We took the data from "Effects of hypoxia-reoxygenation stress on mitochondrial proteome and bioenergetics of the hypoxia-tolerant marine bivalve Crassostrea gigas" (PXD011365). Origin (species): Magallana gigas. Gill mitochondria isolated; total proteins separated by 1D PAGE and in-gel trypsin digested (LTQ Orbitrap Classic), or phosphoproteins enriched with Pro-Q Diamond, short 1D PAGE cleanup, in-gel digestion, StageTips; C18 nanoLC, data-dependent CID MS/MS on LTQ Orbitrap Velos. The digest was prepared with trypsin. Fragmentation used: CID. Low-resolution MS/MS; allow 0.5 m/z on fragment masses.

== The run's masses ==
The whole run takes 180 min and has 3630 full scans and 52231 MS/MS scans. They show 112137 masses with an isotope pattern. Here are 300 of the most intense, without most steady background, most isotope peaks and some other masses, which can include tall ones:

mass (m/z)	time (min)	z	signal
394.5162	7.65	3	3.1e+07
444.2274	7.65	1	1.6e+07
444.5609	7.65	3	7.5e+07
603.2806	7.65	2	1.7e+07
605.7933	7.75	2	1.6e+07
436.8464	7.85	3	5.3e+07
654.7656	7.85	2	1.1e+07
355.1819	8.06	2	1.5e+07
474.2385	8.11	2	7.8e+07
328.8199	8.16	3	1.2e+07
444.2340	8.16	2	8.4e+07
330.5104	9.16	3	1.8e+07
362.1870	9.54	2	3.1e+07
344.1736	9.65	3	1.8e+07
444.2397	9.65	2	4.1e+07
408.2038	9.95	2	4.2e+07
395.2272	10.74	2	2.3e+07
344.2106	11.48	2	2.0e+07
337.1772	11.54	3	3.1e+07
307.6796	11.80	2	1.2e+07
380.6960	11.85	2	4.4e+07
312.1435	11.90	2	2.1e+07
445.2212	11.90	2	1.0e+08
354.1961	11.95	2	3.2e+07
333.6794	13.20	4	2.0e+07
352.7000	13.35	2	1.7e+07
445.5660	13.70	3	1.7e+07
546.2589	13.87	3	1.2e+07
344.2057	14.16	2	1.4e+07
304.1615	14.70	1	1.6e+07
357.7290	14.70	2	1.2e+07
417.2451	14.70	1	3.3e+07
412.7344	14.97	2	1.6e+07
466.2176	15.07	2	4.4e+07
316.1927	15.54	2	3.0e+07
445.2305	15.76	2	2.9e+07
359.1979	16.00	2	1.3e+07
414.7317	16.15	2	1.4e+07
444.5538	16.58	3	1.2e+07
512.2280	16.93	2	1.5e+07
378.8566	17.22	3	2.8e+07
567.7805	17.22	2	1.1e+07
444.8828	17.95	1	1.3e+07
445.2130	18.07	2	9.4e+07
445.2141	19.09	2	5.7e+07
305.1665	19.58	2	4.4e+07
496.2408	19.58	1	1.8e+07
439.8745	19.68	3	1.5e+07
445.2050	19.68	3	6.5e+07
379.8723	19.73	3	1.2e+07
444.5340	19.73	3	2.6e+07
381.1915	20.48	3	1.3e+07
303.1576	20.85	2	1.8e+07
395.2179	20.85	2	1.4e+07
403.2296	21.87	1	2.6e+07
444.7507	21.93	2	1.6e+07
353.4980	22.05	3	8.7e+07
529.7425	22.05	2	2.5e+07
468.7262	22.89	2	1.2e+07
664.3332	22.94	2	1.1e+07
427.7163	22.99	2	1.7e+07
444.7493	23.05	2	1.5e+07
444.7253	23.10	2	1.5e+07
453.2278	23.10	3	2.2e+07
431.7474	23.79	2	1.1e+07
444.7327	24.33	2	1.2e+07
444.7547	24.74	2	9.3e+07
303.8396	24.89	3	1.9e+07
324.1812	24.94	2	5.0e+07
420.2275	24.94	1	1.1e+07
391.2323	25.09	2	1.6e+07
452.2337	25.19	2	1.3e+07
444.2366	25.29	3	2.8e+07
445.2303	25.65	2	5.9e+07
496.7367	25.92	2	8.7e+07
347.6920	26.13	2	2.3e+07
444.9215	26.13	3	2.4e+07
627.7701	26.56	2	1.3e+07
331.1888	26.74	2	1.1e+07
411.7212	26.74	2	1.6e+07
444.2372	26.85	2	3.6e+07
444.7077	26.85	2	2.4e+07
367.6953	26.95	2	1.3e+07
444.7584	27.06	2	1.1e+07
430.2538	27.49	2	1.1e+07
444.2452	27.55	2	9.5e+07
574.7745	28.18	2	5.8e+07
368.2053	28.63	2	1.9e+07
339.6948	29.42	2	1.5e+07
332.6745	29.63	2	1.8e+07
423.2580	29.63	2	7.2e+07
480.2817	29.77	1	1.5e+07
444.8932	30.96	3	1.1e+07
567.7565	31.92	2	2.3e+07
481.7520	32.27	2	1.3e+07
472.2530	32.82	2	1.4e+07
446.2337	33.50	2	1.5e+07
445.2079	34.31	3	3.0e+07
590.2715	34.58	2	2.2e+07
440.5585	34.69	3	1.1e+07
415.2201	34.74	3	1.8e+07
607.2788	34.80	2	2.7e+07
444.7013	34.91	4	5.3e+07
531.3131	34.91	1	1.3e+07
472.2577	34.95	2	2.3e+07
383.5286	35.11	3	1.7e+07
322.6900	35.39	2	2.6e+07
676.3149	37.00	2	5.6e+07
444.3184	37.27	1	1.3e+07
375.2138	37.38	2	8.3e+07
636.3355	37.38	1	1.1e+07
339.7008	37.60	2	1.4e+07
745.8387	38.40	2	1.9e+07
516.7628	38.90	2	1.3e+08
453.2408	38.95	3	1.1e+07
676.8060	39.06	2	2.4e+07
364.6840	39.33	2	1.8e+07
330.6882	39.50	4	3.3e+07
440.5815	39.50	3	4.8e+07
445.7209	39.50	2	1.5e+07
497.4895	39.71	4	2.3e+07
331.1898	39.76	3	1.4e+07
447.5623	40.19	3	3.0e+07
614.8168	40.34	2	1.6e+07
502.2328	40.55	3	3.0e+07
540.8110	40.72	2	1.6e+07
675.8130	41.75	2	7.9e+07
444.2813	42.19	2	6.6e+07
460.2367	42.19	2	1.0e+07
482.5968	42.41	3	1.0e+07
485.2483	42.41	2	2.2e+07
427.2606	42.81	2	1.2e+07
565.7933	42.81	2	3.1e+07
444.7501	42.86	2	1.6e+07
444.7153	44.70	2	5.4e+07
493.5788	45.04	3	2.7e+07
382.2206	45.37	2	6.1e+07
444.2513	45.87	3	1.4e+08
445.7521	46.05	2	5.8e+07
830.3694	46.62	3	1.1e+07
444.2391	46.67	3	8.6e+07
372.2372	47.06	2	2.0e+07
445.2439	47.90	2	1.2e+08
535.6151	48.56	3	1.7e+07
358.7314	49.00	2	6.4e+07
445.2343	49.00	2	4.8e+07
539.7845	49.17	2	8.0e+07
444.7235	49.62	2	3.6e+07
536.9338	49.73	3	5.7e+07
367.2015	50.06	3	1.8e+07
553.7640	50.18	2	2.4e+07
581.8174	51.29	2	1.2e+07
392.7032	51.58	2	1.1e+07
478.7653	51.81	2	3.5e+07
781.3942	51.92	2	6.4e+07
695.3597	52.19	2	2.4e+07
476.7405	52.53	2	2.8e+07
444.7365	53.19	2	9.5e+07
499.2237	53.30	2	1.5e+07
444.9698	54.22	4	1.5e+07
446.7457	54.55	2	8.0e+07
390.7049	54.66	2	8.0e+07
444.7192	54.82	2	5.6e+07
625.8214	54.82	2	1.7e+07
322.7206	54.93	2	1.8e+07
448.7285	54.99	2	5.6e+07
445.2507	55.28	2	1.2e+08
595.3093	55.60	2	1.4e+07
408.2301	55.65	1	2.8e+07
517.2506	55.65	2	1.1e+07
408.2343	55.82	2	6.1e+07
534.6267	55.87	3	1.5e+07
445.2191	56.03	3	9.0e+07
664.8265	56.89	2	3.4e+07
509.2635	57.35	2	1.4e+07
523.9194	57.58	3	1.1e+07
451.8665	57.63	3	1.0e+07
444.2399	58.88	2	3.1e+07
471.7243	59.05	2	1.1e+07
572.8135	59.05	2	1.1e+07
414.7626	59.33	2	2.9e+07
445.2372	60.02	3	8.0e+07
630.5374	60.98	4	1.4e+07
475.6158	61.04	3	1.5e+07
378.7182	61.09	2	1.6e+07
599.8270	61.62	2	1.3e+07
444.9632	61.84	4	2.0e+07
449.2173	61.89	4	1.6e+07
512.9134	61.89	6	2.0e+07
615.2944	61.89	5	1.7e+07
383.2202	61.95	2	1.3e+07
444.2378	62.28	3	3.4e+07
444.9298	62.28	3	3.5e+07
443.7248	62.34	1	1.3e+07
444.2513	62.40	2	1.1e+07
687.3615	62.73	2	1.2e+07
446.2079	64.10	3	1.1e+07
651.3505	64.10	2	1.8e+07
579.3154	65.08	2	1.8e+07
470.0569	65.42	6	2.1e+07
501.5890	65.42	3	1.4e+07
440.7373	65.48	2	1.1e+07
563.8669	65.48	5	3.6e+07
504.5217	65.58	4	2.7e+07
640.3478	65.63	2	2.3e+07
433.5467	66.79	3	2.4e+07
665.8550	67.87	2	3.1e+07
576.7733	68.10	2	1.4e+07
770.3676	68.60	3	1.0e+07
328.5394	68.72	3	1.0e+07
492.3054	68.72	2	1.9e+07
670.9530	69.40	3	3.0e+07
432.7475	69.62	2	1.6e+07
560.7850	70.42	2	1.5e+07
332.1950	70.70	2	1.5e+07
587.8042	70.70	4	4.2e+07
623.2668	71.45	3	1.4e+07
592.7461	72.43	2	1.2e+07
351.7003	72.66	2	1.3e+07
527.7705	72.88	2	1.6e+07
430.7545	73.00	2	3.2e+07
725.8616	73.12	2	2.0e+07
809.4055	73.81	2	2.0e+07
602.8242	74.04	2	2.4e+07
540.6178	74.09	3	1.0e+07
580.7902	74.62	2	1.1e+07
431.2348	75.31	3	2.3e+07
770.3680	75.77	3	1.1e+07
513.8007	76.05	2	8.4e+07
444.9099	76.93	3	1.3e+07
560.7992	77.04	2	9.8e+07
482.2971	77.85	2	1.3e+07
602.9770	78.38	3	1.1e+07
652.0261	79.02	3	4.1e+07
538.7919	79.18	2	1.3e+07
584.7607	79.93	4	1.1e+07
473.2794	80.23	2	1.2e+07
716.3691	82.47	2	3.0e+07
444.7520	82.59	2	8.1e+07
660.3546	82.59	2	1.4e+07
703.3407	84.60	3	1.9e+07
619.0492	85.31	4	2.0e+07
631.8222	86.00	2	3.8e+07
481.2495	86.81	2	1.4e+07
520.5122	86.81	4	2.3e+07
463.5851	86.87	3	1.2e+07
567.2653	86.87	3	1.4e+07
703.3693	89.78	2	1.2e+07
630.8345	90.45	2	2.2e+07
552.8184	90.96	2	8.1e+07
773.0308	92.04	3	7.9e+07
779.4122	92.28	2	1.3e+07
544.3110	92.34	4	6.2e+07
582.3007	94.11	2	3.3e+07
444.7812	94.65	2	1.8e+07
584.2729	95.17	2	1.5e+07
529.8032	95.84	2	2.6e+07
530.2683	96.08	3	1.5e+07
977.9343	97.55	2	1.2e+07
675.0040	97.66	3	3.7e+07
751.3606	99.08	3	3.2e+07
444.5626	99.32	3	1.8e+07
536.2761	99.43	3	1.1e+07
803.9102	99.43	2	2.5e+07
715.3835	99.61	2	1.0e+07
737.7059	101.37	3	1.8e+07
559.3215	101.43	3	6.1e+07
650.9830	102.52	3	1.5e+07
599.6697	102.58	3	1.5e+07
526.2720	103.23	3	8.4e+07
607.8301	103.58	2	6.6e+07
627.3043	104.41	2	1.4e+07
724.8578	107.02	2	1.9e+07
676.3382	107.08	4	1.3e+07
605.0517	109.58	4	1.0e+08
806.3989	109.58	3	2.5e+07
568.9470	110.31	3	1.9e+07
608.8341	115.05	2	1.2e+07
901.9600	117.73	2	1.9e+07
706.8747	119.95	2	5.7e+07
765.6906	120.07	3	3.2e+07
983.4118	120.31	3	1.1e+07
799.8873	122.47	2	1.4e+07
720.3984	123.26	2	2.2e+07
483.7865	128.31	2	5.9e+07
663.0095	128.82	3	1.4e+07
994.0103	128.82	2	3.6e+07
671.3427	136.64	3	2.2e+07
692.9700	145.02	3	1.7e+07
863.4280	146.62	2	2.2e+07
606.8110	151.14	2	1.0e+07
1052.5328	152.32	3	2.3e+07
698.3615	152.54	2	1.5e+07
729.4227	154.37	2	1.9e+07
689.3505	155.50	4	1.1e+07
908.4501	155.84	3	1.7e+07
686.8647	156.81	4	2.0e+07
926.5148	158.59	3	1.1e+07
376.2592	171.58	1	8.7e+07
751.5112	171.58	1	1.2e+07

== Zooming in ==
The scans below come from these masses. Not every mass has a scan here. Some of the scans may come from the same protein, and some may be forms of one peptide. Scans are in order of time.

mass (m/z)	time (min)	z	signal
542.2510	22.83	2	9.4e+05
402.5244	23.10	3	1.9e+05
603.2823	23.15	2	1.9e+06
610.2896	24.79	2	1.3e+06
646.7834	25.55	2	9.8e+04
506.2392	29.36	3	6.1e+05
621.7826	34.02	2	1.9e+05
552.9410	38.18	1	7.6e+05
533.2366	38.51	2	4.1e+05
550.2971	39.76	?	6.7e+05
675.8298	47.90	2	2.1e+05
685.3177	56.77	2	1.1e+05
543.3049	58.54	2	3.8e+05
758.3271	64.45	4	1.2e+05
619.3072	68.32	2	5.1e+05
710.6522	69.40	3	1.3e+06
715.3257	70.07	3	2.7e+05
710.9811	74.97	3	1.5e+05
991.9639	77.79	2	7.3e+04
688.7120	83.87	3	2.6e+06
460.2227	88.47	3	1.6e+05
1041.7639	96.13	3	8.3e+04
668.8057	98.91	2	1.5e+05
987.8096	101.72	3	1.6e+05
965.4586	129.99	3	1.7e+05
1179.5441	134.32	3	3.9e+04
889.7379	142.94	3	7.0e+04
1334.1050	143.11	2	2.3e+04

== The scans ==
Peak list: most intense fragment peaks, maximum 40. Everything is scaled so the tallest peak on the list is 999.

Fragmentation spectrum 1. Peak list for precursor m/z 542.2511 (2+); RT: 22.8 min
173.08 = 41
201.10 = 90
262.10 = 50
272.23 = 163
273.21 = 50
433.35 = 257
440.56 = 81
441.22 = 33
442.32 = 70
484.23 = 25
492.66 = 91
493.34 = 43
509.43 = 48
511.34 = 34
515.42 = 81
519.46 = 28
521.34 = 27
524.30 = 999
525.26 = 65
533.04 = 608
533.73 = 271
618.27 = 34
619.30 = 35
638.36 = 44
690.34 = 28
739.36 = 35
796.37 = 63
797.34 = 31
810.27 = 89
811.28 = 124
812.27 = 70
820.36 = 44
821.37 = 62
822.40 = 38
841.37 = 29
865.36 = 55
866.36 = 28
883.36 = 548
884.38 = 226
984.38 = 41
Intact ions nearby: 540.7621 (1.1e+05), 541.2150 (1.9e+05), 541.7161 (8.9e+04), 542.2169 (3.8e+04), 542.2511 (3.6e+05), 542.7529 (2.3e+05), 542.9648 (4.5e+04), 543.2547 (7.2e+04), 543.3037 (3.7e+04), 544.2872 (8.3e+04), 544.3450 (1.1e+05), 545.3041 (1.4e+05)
Fragment ions:
ion	m/z
y2	262.10
y4	524.30
y5	638.36
y6	739.36
y7	796.37
y8	883.36
y8^2+	442.32
y9	984.38
y9^2+	492.66
b2	201.10
b8	822.40
y8-H2O	865.36
y8-H2O^2+	433.35
a2	173.08
precursor-H2O^2+	533.04
y4 isotope	525.26
y7 isotope	797.34
y8 isotope	884.38
Putative peptide: VTSGTNDFDK, 99%
Protein: Tetraspanin (A0A8W8KQ10, Magallana gigas)

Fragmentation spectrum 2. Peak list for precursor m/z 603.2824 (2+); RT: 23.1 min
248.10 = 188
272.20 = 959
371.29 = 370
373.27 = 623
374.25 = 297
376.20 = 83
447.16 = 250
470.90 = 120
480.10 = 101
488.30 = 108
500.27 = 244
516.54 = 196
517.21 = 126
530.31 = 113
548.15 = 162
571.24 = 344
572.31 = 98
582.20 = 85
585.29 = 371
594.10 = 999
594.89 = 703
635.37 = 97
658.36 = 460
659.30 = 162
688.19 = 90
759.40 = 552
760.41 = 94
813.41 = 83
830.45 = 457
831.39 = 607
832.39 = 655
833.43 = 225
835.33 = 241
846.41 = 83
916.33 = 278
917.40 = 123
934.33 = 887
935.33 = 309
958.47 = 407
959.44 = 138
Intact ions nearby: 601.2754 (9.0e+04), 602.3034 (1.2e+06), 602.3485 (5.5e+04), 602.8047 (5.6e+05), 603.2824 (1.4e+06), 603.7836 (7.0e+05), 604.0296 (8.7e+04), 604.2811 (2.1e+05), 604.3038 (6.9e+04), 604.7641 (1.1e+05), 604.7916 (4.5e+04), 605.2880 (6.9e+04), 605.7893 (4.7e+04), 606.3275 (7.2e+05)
Fragment ions:
ion	m/z
y2	272.20
y3	371.29
y4	500.27
y5	571.24
y6	658.36
y7	759.40
y8	830.45
y9	958.47
b2	248.10
b3	376.20
b4	447.16
b5	548.15
b6	635.37
b8	835.33
b9	934.33
y8-NH3	813.41
y9-H2O^2+	470.90
b7-H2O	688.19
b9-H2O	916.33
precursor-H2O^2+	594.10
y5 isotope	572.31
y6 isotope	659.30
y7 isotope	760.41
b9 isotope	935.33
y9 isotope	959.44
Putative peptide: SC(+57.02)QATSAEVPR, 99%
Protein: Tetraspanin (A0A8W8KQ10, Magallana gigas)

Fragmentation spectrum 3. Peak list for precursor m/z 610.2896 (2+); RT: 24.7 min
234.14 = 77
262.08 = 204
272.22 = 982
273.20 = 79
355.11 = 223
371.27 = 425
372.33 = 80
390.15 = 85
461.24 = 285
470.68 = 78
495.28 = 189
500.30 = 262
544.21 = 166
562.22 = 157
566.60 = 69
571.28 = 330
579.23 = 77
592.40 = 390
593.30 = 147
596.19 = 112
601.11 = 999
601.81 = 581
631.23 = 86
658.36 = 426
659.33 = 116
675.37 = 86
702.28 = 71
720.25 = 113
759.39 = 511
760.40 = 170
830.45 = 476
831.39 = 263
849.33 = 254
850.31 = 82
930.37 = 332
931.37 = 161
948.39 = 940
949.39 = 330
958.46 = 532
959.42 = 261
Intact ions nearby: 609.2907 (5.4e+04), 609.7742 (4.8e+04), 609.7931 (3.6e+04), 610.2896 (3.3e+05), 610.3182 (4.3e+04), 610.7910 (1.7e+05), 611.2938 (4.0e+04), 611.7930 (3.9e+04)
Relative to scan 2, the neutral mass is about 14.01 Da heavier. The peaks in common include that scan's y2, y3, y4, y5, y6, y7, y8 and y9. Moved by the same mass: that scan's b2 to 262.08, b3 to 390.15, b4 to 461.24, b5 to 562.22, b8 to 849.33.
Fragment ions:
ion	m/z
y2	272.22
y3	371.27
y4	500.30
y5	571.28
y6	658.36
y7	759.39
y8	830.45
y9	958.46
y10^2+	566.60
b2	262.08
b3	390.15
b4	461.24
b5	562.22
b7	720.25
b8	849.33
b9	948.39
y9-H2O^2+	470.68
b5-H2O	544.21
b6-H2O	631.23
b7-H2O	702.28
b9-H2O	930.37
a2	234.14
precursor-H2O^2+	601.11
y3 isotope	372.33
y6 isotope	659.33
y7 isotope	760.40
y8 isotope	831.39
b8 isotope	850.31
b9 isotope	949.39
y9 isotope	959.42
Putative peptide: SC(+71.04)QATSAEVPR, 90%
Protein: Tetraspanin (A0A8W8KQ10, Magallana gigas)

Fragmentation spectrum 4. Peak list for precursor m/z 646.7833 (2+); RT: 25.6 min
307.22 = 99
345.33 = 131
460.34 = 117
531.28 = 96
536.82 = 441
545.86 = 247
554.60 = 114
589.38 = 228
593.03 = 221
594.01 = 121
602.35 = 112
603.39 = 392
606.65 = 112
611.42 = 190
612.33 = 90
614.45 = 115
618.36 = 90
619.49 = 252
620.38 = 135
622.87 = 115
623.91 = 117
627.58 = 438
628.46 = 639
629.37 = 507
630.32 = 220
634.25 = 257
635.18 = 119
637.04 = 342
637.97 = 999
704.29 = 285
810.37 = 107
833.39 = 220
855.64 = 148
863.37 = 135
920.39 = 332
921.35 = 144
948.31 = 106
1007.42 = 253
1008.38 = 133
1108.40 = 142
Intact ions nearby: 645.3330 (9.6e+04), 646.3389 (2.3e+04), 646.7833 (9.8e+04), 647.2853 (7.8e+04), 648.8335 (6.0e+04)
Fragment ions:
ion	m/z
y3	345.33
y8	920.39
y9	1007.42
y10	1108.40
y11^2+	603.39
b9	948.31
y4 or b5	460.34
y5 or b6	589.38
y6 or b7	704.29
y7 or b8	833.39
precursor-H2O^2+	637.97
y8 isotope	921.35
y9 isotope	1008.38
Putative peptide: SPTSSEDEDGIR, 99%
Protein: Uncharacterized protein (A0A8W8LFE1, Magallana gigas)

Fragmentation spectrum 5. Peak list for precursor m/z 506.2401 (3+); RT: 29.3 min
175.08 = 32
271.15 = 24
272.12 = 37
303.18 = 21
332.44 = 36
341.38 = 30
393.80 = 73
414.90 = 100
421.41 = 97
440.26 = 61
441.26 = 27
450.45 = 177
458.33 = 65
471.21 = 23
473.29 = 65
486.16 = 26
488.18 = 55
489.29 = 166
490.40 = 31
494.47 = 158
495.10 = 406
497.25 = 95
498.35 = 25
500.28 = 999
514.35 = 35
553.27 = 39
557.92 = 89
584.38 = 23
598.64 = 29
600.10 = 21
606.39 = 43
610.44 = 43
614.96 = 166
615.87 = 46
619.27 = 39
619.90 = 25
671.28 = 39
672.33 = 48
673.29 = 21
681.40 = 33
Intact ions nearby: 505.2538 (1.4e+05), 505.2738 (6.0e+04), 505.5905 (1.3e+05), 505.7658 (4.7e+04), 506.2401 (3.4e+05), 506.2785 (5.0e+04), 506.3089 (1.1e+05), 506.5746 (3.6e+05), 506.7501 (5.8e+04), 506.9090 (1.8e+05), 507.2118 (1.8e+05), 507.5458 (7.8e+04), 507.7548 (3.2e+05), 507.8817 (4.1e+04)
Fragment ions:
ion	m/z
y1	175.08
y2	303.18
y3	440.26
y4	553.27
y5	681.40
y6^2+	414.90
y7^2+	450.45
y8^2+	514.35
y9^2+	557.92
y10^2+	614.96
precursor-H2O^3+	500.28
Putative peptide: QC(+57.02)NSQAFQIHQR, 99%
Protein: Carbohydrate kinase domain-containing protein (CGI_10016816, K1RM86, Magallana gigas)

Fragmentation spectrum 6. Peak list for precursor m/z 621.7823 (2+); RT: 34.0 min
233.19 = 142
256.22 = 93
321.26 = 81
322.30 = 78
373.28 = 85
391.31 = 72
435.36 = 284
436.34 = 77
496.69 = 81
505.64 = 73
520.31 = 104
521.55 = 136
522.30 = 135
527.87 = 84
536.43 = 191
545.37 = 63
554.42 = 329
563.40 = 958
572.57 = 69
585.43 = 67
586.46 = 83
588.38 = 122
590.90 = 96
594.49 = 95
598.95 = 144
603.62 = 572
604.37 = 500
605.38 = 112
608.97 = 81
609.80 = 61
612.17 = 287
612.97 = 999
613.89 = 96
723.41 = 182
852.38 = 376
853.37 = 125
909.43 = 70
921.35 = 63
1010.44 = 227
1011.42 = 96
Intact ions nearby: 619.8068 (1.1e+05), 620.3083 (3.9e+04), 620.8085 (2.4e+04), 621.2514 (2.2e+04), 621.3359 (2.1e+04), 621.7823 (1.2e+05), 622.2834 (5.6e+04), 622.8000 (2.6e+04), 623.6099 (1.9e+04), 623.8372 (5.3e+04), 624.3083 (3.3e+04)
Fragment ions:
ion	m/z
y2	233.19
y4	391.31
y5	520.31
y9	921.35
y11^2+	586.46
b7	723.41
b8	852.38
b9	909.43
b10	1010.44
b11^2+	563.40
y4-H2O	373.28
b11-H2O^2+	554.42
precursor-H2O^2+	612.97
b8 isotope	853.37
b10 isotope	1011.42
Putative peptide: AHIN(+0.98)GQTEGTDV, 75%; AHINGQ(+0.98)TEGTDV, 10%
Protein: Innexin (inx, A0A8W8JF74, Magallana gigas)

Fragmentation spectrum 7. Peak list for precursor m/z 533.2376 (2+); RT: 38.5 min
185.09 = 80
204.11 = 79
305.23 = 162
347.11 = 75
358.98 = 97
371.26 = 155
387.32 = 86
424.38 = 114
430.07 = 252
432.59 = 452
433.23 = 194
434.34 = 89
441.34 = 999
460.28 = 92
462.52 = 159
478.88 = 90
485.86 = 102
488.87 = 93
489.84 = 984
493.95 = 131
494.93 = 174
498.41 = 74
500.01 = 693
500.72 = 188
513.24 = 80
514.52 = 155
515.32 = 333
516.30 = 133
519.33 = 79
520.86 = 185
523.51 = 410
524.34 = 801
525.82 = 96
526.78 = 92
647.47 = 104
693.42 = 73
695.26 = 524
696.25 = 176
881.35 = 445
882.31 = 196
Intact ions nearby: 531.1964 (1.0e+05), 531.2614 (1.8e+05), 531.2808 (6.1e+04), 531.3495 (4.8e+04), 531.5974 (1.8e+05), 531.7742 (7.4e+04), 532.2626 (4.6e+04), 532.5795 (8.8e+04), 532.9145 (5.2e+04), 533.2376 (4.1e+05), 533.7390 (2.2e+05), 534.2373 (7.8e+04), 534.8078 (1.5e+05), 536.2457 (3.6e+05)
Fragment ions:
ion	m/z
y2	204.11
y3	305.23
y6	695.26
y7	881.35
y7^2+	441.34
y8^2+	489.84
b2	185.09
b3	371.26
b4-H2O	513.24
precursor-H2O^2+	524.34
y6 isotope	696.25
y7 isotope	882.31
Putative peptide: SPWC(+57.02)TETGK, 99%
Protein: Tetraspanin (A0A8W8KQ10, Magallana gigas)

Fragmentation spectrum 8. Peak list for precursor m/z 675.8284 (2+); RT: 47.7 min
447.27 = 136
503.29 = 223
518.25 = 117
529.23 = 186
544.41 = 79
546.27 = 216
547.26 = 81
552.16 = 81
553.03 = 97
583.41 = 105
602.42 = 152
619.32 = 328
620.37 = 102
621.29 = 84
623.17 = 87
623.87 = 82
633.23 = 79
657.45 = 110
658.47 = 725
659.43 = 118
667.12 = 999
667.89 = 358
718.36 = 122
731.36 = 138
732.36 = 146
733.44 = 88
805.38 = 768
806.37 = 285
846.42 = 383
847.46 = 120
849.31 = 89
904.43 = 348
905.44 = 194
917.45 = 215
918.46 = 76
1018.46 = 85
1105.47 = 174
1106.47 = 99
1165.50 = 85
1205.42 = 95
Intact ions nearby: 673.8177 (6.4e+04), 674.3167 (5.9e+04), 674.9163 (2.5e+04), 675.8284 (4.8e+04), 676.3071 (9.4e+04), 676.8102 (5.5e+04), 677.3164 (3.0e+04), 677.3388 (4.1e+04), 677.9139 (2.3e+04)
Fragment ions:
ion	m/z
y4	518.25
y5	619.32
y6	718.36
y7	805.38
y8	904.43
y10	1165.50
y10^2+	583.41
b4	447.27
b5	546.27
b6	633.23
b7	732.36
b5-NH3	529.23
precursor-H2O^2+	667.12
b5 isotope	547.26
y5 isotope	620.37
b7 isotope	733.44
y7 isotope	806.37
y8 isotope	905.44
Putative peptide: GQNFVSVTNC(+57.02)PK, 99%
Protein: DZIP3-like HEPN domain-containing protein (A0A8W8JX10, Magallana gigas)

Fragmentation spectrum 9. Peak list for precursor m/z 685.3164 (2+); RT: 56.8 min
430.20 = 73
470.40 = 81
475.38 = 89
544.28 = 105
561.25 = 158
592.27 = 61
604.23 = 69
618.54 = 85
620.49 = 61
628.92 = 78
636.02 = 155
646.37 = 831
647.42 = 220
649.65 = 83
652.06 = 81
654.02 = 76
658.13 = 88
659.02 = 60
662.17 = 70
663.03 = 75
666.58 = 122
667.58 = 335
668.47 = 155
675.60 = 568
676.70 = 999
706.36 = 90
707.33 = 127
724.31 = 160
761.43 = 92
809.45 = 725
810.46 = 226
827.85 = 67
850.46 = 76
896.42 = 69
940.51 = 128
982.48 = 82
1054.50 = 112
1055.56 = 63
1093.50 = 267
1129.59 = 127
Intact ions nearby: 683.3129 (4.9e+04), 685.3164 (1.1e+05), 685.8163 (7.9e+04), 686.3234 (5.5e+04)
Fragment ions:
ion	m/z
y6	646.37
y7	809.45
y8	940.51
y9	1054.50
y10^2+	592.27
y11^2+	636.02
b4	430.20
b5	561.25
b6	724.31
b5-NH3	544.28
b6-H2O	706.36
b6-NH3	707.33
b10-NH3	1093.50
precursor-H2O^2+	676.70
y6 isotope	647.42
y7 isotope	810.46
y9 isotope	1055.56
Putative peptide: VSENMYPDSSLK, 99%
Protein: a variant or close relative of Prolyl 4-hydroxylase N-terminal domain-containing protein (A0A8W8LEK0, Magallana gigas)

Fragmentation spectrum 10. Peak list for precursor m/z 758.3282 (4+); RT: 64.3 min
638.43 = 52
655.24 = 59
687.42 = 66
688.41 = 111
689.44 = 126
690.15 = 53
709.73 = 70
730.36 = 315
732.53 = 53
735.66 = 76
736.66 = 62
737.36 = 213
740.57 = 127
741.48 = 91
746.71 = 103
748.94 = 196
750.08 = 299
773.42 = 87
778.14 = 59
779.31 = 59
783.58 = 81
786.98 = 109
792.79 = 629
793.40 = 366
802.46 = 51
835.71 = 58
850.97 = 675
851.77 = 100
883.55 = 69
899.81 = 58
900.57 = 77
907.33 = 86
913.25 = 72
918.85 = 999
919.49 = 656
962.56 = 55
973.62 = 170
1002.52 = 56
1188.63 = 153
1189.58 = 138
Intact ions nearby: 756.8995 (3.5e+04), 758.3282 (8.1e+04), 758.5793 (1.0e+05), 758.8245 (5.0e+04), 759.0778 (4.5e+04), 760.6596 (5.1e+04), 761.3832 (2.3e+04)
Fragment ions:
ion	m/z
y6	735.66
y7	792.79
y14^2+	783.58
y21^2+	1188.63
y22^3+	850.97
Putative peptide: IYGFC(+71.04)PQQQEAEGENKDDDGDTKEDK, 35%
Protein: Receptor protein-tyrosine kinase (A0A8W8I4V4, Magallana gigas), if the peptide is right

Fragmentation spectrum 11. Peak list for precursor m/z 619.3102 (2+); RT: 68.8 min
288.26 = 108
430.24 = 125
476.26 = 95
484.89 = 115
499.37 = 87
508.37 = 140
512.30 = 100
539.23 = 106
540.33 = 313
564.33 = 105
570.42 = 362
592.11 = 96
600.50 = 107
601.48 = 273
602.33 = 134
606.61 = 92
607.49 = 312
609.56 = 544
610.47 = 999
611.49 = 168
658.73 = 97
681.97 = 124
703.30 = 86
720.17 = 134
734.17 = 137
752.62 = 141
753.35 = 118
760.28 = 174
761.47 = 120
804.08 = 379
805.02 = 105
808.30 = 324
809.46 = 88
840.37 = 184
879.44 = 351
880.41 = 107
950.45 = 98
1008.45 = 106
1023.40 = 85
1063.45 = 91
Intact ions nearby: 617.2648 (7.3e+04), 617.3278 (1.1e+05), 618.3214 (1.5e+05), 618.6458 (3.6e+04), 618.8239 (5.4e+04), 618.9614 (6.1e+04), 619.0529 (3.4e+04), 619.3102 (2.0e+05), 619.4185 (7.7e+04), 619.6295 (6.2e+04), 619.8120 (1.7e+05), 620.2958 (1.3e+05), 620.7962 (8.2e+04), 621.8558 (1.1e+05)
Fragment ions:
ion	m/z
y2	288.26
y4	564.33
y6	808.30
y7	879.44
y8	1008.45
y9^2+	540.33
b5	430.24
b9	950.45
b10	1063.45
precursor-H2O^2+	610.47
y6 isotope	809.46
y7 isotope	880.41
Putative peptide: SAAEADEYLLR, 90%
Protein: DZIP3-like HEPN domain-containing protein (A0A8W8JX10, Magallana gigas)

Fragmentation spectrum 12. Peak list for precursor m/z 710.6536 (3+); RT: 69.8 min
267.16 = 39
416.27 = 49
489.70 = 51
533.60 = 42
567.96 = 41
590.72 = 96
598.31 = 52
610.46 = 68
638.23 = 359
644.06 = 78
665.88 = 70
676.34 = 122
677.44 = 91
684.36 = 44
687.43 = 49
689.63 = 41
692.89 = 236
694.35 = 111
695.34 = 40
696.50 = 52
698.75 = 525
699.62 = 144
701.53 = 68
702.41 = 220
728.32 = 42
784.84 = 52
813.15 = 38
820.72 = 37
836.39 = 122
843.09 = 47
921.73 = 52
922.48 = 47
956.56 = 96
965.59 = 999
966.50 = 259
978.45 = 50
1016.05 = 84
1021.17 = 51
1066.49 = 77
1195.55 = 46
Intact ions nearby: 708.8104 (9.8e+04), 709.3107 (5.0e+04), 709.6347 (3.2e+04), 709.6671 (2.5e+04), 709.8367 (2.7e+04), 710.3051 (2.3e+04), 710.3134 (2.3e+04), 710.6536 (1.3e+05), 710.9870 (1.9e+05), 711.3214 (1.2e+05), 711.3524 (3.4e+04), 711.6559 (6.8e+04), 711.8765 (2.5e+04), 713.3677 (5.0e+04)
Fragment ions:
ion	m/z
y8	978.45
y8^2+	489.70
y12^2+	728.32
y14^2+	843.09
y17^2+	965.59
y17^3+	644.06
y18^2+	1016.05
y4-H2O	416.27
y17-H2O^2+	956.56
y17-H2O^3+	638.23
b11-H2O^2+	567.96
Putative peptide: VTSGTNDFDKSPWC(+57.02)TETGK, 90%
Protein: Tetraspanin (A0A8W8KQ10, Magallana gigas)

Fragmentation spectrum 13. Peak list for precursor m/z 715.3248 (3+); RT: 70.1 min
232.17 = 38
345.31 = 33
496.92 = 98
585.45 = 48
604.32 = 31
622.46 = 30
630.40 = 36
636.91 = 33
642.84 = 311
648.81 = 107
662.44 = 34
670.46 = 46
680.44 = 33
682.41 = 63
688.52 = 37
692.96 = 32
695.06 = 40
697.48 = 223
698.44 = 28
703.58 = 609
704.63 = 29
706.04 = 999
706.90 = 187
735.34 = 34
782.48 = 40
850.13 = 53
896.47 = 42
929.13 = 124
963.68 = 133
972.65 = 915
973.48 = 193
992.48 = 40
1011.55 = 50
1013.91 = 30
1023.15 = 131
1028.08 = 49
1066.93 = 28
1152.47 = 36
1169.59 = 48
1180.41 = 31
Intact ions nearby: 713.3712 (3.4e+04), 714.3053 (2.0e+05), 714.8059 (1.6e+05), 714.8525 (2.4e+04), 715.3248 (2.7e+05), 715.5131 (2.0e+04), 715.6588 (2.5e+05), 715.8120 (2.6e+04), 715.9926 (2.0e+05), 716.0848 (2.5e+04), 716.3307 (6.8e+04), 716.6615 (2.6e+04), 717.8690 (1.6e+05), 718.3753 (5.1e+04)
Fragment ions:
ion	m/z
y8	992.48
y8^2+	496.92
y10^2+	604.32
y12^2+	735.34
y14^2+	850.13
y16^2+	929.13
y17^2+	972.65
y17^3+	648.81
y18^2+	1023.15
y18^3+	682.41
b4	345.31
b11	1152.47
y17-H2O^2+	963.68
y17-H2O^3+	642.84
y18-H2O^2+	1013.91
Putative peptide: VTSGTNDFDKSPWC(+71.04)TETGK, 35%
Protein: Tetraspanin (A0A8W8KQ10, Magallana gigas), if the peptide is right

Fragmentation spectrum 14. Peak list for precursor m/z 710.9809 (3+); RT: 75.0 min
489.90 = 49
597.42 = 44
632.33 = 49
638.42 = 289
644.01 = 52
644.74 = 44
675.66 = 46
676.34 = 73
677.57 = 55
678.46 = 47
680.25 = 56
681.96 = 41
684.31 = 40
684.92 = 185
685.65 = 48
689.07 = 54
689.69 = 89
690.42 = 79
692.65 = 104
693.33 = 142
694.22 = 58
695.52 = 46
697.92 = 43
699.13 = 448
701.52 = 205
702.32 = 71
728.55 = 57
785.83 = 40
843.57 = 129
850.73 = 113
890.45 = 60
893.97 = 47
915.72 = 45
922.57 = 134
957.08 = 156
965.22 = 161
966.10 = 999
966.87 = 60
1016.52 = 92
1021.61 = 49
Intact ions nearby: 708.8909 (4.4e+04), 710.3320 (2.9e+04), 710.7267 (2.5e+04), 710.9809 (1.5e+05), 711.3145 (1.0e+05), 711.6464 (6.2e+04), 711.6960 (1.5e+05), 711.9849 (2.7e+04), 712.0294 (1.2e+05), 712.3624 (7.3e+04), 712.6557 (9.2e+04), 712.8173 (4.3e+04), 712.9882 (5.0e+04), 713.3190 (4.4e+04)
Relative to scan 12, the neutral mass is about 0.98 Da heavier. Shared peaks include scan 12's y12^2+, y14^2+ and y18^2+.
Fragment ions:
ion	m/z
y10^2+	597.42
y12^2+	728.55
y13^2+	785.83
y14^2+	843.57
y15^2+	893.97
y16^2+	922.57
y17^2+	966.10
y18^2+	1016.52
b7	676.34
y17-H2O^2+	957.08
Putative peptide: VTSGTN(+0.98)DFDKSPWC(+57.02)TETGK, 95%
Protein: Tetraspanin (A0A8W8KQ10, Magallana gigas)

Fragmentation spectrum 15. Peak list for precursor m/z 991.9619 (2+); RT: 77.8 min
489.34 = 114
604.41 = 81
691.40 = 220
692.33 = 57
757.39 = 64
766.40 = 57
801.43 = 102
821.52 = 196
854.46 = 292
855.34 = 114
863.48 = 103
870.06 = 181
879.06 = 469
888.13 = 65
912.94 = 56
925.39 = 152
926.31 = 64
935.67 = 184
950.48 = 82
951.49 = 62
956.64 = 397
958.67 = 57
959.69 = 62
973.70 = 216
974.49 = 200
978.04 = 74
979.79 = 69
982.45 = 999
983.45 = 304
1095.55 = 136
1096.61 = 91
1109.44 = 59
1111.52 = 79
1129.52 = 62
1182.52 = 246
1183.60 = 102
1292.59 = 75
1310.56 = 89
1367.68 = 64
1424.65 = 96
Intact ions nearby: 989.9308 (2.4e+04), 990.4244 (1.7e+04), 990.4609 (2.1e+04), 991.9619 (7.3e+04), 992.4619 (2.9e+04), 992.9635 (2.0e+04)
Fragment ions:
ion	m/z
y5	489.34
y6	604.41
y7	691.40
y8	854.46
y9	925.39
y10	982.45
y11	1095.55
y12	1182.52
y13	1310.56
y14	1367.68
y15	1424.65
y17^2+	821.52
y18^2+	879.06
y19^2+	935.67
b8	801.43
b12	1129.52
b12-H2O	1111.52
y7 isotope	692.33
y8 isotope	855.34
y9 isotope	926.31
y11 isotope	1096.61
y12 isotope	1183.60
Putative peptide: ILN(+0.98)GC(+57.02)GGQSIGAYSDSAGVR, 95%
Protein: alanine transaminase (CGI_10016485, K1QAF3, Magallana gigas)

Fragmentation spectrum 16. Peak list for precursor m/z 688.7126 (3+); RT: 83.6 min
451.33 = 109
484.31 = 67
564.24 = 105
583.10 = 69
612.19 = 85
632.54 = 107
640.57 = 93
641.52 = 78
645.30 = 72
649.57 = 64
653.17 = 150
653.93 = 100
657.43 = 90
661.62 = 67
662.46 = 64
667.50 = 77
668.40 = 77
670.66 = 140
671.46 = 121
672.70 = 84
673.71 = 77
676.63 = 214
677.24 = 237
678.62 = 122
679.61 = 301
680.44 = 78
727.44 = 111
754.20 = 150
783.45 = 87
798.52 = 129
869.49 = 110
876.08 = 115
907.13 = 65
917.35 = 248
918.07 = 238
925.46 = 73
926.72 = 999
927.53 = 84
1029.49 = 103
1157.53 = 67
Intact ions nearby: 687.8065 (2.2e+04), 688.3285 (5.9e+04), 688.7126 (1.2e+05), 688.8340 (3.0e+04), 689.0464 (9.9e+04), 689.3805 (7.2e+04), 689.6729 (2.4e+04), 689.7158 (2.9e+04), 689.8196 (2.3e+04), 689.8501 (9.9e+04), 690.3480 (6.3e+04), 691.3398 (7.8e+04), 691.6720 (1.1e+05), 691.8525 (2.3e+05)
Fragment ions:
ion	m/z
y4	484.31
y7	783.45
y12^2+	640.57
y14^2+	754.20
y16^2+	876.08
y17^2+	926.72
b6	657.43
b12-H2O^2+	632.54
Putative peptide: IVTDEVKPALNTVTVSSYK, 90%
Protein: Tetraspanin (A0A8W8KQ10, Magallana gigas)

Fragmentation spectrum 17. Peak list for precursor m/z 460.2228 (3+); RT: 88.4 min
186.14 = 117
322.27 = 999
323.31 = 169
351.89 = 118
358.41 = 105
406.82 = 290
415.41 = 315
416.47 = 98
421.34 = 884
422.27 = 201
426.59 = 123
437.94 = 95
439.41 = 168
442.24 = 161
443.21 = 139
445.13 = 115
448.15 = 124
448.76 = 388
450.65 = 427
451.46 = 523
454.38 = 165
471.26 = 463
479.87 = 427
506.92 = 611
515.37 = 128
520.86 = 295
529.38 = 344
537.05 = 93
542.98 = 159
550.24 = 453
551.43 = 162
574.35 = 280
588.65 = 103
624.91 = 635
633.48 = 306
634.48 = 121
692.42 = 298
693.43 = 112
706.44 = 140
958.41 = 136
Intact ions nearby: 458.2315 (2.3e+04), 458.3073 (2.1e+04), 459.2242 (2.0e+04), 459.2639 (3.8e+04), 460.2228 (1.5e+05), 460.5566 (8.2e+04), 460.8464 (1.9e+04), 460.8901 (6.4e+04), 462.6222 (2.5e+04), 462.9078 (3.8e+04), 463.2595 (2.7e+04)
Fragment ions:
ion	m/z
y2	322.27
y3	421.34
y4	550.24
y9^2+	633.48
b5^2+	358.41
b6^2+	415.41
b7	958.41
b7^2+	479.87
y8-H2O^2+	542.98
b4 or b8^2+	529.38
precursor-H2O^3+	454.38
y3 isotope	422.27
y4 isotope	551.43
Putative peptide: IYHDWNEVFR, 99%
Protein: Prolyl 4-hydroxylase N-terminal domain-containing protein (A0A8W8LEK0, Magallana gigas)

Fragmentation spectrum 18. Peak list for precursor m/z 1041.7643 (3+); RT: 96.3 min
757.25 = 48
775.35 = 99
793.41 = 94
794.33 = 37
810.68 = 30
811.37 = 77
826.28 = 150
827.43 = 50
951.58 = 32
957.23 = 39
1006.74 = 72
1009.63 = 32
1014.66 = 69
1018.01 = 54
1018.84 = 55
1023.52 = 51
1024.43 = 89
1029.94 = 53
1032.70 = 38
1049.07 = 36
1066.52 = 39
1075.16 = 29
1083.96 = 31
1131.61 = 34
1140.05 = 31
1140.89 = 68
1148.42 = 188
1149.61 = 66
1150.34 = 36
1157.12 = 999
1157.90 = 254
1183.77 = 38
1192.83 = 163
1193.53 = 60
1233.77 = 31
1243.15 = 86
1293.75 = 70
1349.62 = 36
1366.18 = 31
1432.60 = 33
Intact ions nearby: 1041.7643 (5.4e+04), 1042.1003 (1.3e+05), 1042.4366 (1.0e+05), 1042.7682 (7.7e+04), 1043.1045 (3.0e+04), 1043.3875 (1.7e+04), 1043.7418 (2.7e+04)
Fragment ions:
ion	m/z
y7	826.28
y8	957.23
y21^2+	1157.12
y22^2+	1192.83
y23^2+	1243.15
y24^2+	1293.75
b8	811.37
b21^2+	1083.96
b27^2+	1432.60
b8-H2O	793.41
b20-H2O^2+	1024.43
y21-NH3^2+ or y21-H2O^2+	1148.42
b8-H2O isotope	794.33
y7 isotope	827.43
Putative peptide: DASTYTTAPTSC(+57.02)TEGTSGYNTMGC(+57.02)YDALK, 90%
Protein: Tetraspanin (A0A8W8KQ10, Magallana gigas)

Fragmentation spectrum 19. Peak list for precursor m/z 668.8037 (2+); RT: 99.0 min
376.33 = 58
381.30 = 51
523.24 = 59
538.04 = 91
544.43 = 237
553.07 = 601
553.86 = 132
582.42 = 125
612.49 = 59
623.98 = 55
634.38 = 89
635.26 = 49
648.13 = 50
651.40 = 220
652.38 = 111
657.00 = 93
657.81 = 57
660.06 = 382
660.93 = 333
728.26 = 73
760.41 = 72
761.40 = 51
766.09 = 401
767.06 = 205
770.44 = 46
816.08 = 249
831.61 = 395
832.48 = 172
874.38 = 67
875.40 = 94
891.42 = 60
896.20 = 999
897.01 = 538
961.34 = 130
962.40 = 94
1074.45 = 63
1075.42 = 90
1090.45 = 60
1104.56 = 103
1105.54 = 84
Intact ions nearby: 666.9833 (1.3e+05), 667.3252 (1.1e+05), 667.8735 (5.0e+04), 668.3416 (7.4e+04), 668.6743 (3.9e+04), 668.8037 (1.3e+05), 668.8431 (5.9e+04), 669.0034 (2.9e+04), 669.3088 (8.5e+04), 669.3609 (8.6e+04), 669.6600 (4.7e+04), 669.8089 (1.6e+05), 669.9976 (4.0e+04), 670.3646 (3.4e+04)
Fragment ions:
ion	m/z
y3	381.30
y6	760.41
y7	874.38
y8	961.34
y9	1074.45
y9^2+	538.04
b3	376.33
precursor-H2O^2+	660.06
y8 isotope	962.40
Putative peptide: FDLSNSYESFK, 90%
Protein: NADH:ubiquinone reductase (H(+)-translocating) (Q9T7K4, Magallana gigas)

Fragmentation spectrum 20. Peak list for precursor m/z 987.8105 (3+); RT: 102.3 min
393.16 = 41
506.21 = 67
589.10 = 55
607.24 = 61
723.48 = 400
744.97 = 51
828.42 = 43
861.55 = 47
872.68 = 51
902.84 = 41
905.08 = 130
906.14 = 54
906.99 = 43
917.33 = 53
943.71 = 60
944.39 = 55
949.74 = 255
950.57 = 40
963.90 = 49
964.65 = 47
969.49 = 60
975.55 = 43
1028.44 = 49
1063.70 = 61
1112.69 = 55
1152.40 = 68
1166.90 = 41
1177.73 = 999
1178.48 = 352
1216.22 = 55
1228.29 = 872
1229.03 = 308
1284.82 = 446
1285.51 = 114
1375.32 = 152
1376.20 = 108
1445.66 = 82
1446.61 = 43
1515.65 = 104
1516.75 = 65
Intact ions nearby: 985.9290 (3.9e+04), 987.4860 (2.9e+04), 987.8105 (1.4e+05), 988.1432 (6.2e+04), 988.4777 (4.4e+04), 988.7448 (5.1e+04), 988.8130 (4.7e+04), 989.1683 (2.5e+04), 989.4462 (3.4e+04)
Fragment ions: none
Putative peptide: no confident match

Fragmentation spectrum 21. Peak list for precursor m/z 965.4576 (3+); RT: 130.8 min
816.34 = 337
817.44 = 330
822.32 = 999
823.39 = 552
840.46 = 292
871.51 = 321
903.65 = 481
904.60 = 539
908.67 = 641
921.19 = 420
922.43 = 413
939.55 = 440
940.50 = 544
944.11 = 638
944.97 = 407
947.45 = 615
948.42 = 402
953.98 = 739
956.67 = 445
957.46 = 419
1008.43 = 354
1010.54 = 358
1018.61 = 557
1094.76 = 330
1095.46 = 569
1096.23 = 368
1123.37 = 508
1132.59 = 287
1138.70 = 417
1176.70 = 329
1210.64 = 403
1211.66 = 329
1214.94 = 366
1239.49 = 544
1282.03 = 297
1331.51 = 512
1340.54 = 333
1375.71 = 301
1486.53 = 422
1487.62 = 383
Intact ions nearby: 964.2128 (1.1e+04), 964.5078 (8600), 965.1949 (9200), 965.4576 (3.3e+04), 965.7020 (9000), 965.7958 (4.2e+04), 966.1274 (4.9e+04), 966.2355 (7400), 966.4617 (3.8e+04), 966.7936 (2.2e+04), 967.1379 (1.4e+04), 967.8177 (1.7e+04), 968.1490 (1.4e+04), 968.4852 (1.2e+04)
Fragment ions:
ion	m/z
y8	822.32
y10	1008.43
y11	1123.37
y14	1486.53
b7	816.34
b16^2+	944.11
b23^2+	1282.03
b24^2+	1331.51
y8 isotope	823.39
y14 isotope	1487.62
Putative peptide: VKNEMLTSLQTYFTDDSVDTGSEVSK, 90%
Protein: Tetraspanin (A0A8W8KQ10, Magallana gigas)

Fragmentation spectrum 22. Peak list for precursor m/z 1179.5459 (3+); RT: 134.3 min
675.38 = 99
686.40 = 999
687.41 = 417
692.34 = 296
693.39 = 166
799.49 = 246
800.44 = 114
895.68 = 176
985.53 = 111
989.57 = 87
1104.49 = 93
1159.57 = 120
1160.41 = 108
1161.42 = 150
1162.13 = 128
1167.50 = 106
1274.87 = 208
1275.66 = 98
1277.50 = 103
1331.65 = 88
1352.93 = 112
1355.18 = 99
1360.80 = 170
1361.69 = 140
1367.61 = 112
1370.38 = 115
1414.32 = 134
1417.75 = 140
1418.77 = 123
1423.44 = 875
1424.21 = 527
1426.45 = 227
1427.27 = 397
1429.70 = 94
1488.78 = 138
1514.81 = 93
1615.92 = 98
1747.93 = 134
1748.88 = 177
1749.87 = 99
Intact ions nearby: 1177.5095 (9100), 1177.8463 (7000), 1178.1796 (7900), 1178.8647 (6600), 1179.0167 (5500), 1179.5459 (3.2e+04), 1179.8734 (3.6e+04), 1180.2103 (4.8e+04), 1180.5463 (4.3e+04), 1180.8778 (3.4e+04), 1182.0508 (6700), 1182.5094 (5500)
Fragment ions:
ion	m/z
y6	686.40
y7	799.49
y9	985.53
y13	1429.70
y16^2+	895.68
y21^2+	1161.42
y24^2+	1274.87
y27^2+	1423.44
b6	692.34
b9	989.57
b11	1159.57
b17	1747.93
b27^2+	1426.45
y27-H2O^2+	1414.32
b6-NH3	675.38
b26-H2O^2+	1360.80
y6 isotope	687.41
b6 isotope	693.39
y7 isotope	800.44
b11 isotope	1160.41
b17 isotope	1748.88
Putative peptide: TSNFLEPAEGLGEDSTVNMDNNSESVIPQGAWK, 90%
Protein: NADH:ubiquinone reductase (H(+)-translocating) (Q9T7K4, Magallana gigas)

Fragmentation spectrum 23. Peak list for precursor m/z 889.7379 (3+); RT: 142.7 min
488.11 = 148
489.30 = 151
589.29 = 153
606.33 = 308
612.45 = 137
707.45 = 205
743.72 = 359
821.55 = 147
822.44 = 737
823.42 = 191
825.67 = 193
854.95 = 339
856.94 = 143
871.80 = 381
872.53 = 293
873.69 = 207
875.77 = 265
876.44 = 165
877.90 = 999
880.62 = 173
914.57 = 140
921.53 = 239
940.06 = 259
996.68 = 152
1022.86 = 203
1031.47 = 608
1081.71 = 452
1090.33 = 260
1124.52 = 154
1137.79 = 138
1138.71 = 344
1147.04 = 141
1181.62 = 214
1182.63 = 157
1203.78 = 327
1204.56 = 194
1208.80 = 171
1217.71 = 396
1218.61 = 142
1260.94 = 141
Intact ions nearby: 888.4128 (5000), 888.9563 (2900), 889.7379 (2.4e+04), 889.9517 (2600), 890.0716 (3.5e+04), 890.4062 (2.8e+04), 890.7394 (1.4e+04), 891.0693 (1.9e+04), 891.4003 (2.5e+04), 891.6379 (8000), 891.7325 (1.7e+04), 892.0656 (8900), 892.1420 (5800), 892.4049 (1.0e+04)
Relative to scan 21, the neutral mass is about 227.16 Da lighter. Shared peaks include that scan's y8. Moved by the same mass, divided by the ion's charge: scan 21's b7 to 589.29 (b5 here), b24^2+ to 1217.71 (b22^2+ here).
Fragment ions:
ion	m/z
y6	606.33
y7	707.45
y8	822.44
y9	921.53
y14^2+	743.72
y15^2+	825.67
y17^2+	940.06
y18^2+	996.68
y21^2+	1147.04
b5	589.29
b10	1181.62
b18^2+	1031.47
b22^2+	1217.71
y20-H2O^2+	1081.71
y22-H2O^2+	1203.78
b14-H2O^2+	821.55
b16-H2O^2+	914.57
b22-H2O^2+	1208.80
y8 isotope	823.42
b10 isotope	1182.63
Putative peptide: NEMLTSLQTYFTDDSVDTGSEVSK, 99%
Protein: Tetraspanin (A0A8W8KQ10, Magallana gigas)

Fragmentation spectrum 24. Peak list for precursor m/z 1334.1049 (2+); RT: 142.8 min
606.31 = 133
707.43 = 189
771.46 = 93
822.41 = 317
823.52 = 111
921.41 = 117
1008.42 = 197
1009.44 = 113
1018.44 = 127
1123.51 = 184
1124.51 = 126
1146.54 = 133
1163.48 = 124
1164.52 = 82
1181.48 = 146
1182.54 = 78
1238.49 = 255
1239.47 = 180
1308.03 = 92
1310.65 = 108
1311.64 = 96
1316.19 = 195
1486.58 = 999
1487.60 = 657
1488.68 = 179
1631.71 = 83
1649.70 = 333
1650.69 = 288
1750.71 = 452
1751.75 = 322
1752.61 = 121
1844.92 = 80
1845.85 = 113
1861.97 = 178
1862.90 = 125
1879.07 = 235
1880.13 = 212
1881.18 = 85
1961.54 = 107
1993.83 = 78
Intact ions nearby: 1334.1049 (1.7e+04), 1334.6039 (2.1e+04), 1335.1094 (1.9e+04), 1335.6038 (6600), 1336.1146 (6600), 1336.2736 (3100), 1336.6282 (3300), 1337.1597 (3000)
The same neutral mass as scan 23, in a different charge state and at about the same time. The peaks in common include scan 23's b10, y6, y7, y8 and y9.
Fragment ions:
ion	m/z
y6	606.31
y7	707.43
y8	822.41
y9	921.41
y10	1008.42
y11	1123.51
y12	1238.49
y14	1486.58
y15	1649.70
y16	1750.71
b9	1018.44
b10	1181.48
b16	1845.85
b7-H2O	771.46
b10-H2O	1163.48
b11-H2O	1310.65
y15-H2O or a14	1631.71
y8 isotope	823.52
y10 isotope	1009.44
y11 isotope	1124.51
b10 isotope	1182.54
y12 isotope	1239.47
y14 isotope	1487.60
y15 isotope	1650.69
y16 isotope	1751.75
Putative peptide: NEMLTSLQTYFTDDSVDTGSEVSK, 99%
Protein: Tetraspanin (A0A8W8KQ10, Magallana gigas)

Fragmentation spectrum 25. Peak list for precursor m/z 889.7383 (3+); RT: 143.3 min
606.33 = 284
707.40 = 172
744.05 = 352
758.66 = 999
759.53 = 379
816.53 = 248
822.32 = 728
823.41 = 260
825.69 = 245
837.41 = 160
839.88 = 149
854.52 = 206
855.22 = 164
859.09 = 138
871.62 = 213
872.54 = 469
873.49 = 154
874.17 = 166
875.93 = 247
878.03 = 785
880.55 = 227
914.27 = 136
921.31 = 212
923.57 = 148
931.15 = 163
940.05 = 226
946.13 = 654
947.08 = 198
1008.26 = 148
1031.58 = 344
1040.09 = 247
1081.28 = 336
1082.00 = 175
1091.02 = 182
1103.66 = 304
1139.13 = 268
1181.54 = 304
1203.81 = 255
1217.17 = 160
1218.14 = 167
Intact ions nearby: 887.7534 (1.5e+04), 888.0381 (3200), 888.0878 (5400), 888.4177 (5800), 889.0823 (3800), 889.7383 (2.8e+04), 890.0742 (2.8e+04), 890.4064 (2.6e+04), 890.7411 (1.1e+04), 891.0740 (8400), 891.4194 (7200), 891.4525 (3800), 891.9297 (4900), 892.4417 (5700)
Same precursor as scan 23. The peaks in common include that scan's b18^2+, y6, y7, y8, y9, y14^2+, y15^2+ and y17^2+.
Fragment ions:
ion	m/z
y6	606.33
y7	707.40
y8	822.32
y9	921.31
y10	1008.26
y14^2+	744.05
y15^2+	825.69
y16^2+	875.93
y17^2+	940.05
y19^2+	1040.09
b10	1181.54
b15^2+	874.17
b16^2+	923.57
b18^2+	1031.58
b20^2+	1103.66
y8 isotope	823.41
Putative peptide: NEMLTSLQTYFTDDSVDTGSEVSK, 90%
Protein: Tetraspanin (A0A8W8KQ10, Magallana gigas)

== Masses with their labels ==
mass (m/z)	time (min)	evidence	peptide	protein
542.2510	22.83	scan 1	VTSGTNDFDK	Tetraspanin (A0A8W8KQ10)
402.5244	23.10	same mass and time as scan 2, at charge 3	SC(+57.02)QATSAEVPR	Tetraspanin (A0A8W8KQ10)
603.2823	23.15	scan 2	SC(+57.02)QATSAEVPR	Tetraspanin (A0A8W8KQ10)
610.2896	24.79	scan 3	SC(+71.04)QATSAEVPR	Tetraspanin (A0A8W8KQ10)
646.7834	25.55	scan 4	SPTSSEDEDGIR	Uncharacterized protein (A0A8W8LFE1)
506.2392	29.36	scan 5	QC(+57.02)NSQAFQIHQR	Carbohydrate kinase domain-containing protein (K1RM86)
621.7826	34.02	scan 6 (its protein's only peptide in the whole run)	AHIN(+0.98)GQTEGTDV (site uncertain)	inx (rests on one peptide)
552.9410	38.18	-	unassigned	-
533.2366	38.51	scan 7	SPWC(+57.02)TETGK	Tetraspanin (A0A8W8KQ10)
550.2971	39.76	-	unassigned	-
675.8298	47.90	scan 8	GQNFVSVTNC(+57.02)PK	DZIP3-like HEPN domain-containing protein (A0A8W8JX10)
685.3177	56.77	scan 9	VSENMYPDSSLK	a variant or close relative of Prolyl 4-hydroxylase N-terminal domain-containing protein (A0A8W8LEK0)
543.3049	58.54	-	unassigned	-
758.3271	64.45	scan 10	IYGFC(+71.04)PQQQEAEGENKDDDGDTKEDK (only a guess)	Receptor protein-tyrosine kinase (A0A8W8I4V4), if the peptide is right
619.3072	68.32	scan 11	SAAEADEYLLR	DZIP3-like HEPN domain-containing protein (A0A8W8JX10)
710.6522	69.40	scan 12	VTSGTNDFDKSPWC(+57.02)TETGK	Tetraspanin (A0A8W8KQ10)
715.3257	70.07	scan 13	VTSGTNDFDKSPWC(+71.04)TETGK (only a guess)	Tetraspanin (A0A8W8KQ10), if the peptide is right
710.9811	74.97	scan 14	VTSGTN(+0.98)DFDKSPWC(+57.02)TETGK	Tetraspanin (A0A8W8KQ10)
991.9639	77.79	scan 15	ILN(+0.98)GC(+57.02)GGQSIGAYSDSAGVR	alanine transaminase (K1QAF3)
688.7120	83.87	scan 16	IVTDEVKPALNTVTVSSYK	Tetraspanin (A0A8W8KQ10)
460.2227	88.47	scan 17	IYHDWNEVFR	Prolyl 4-hydroxylase N-terminal domain-containing protein (A0A8W8LEK0)
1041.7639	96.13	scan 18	DASTYTTAPTSC(+57.02)TEGTSGYNTMGC(+57.02)YDALK	Tetraspanin (A0A8W8KQ10)
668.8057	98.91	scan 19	FDLSNSYESFK	NADH:ubiquinone reductase (H(+)-translocating) (Q9T7K4)
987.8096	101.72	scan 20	unassigned	-
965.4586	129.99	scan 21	VKNEMLTSLQTYFTDDSVDTGSEVSK	Tetraspanin (A0A8W8KQ10)
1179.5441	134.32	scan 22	TSNFLEPAEGLGEDSTVNMDNNSESVIPQGAWK	NADH:ubiquinone reductase (H(+)-translocating) (Q9T7K4)
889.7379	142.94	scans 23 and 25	NEMLTSLQTYFTDDSVDTGSEVSK	Tetraspanin (A0A8W8KQ10)
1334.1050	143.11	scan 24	NEMLTSLQTYFTDDSVDTGSEVSK	Tetraspanin (A0A8W8KQ10)

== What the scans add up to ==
- Scans 1, 2, 3, 7, 12, 14, 16, 18, 21, 23, 24 and 25: 8 peptides of Tetraspanin (A0A8W8KQ10, Magallana gigas). These scans cover residues 41-59, 129-154, 171-200 and 207-235 of its 275 residues. Scan 13 may belong here too.
- Scans 8 and 11: 2 peptides of DZIP3-like HEPN domain-containing protein (A0A8W8JX10, Magallana gigas). These scans cover residues 10-21 and 742-752 of its 835 residues.
- Scans 9 and 17: 2 peptides of Prolyl 4-hydroxylase N-terminal domain-containing protein (A0A8W8LEK0, Magallana gigas) or of its close relatives.
- Scans 19 and 22: 2 peptides of NADH:ubiquinone reductase (H(+)-translocating) (Q9T7K4, Magallana gigas). These scans cover residues 406-416 and 498-530 of its 565 residues.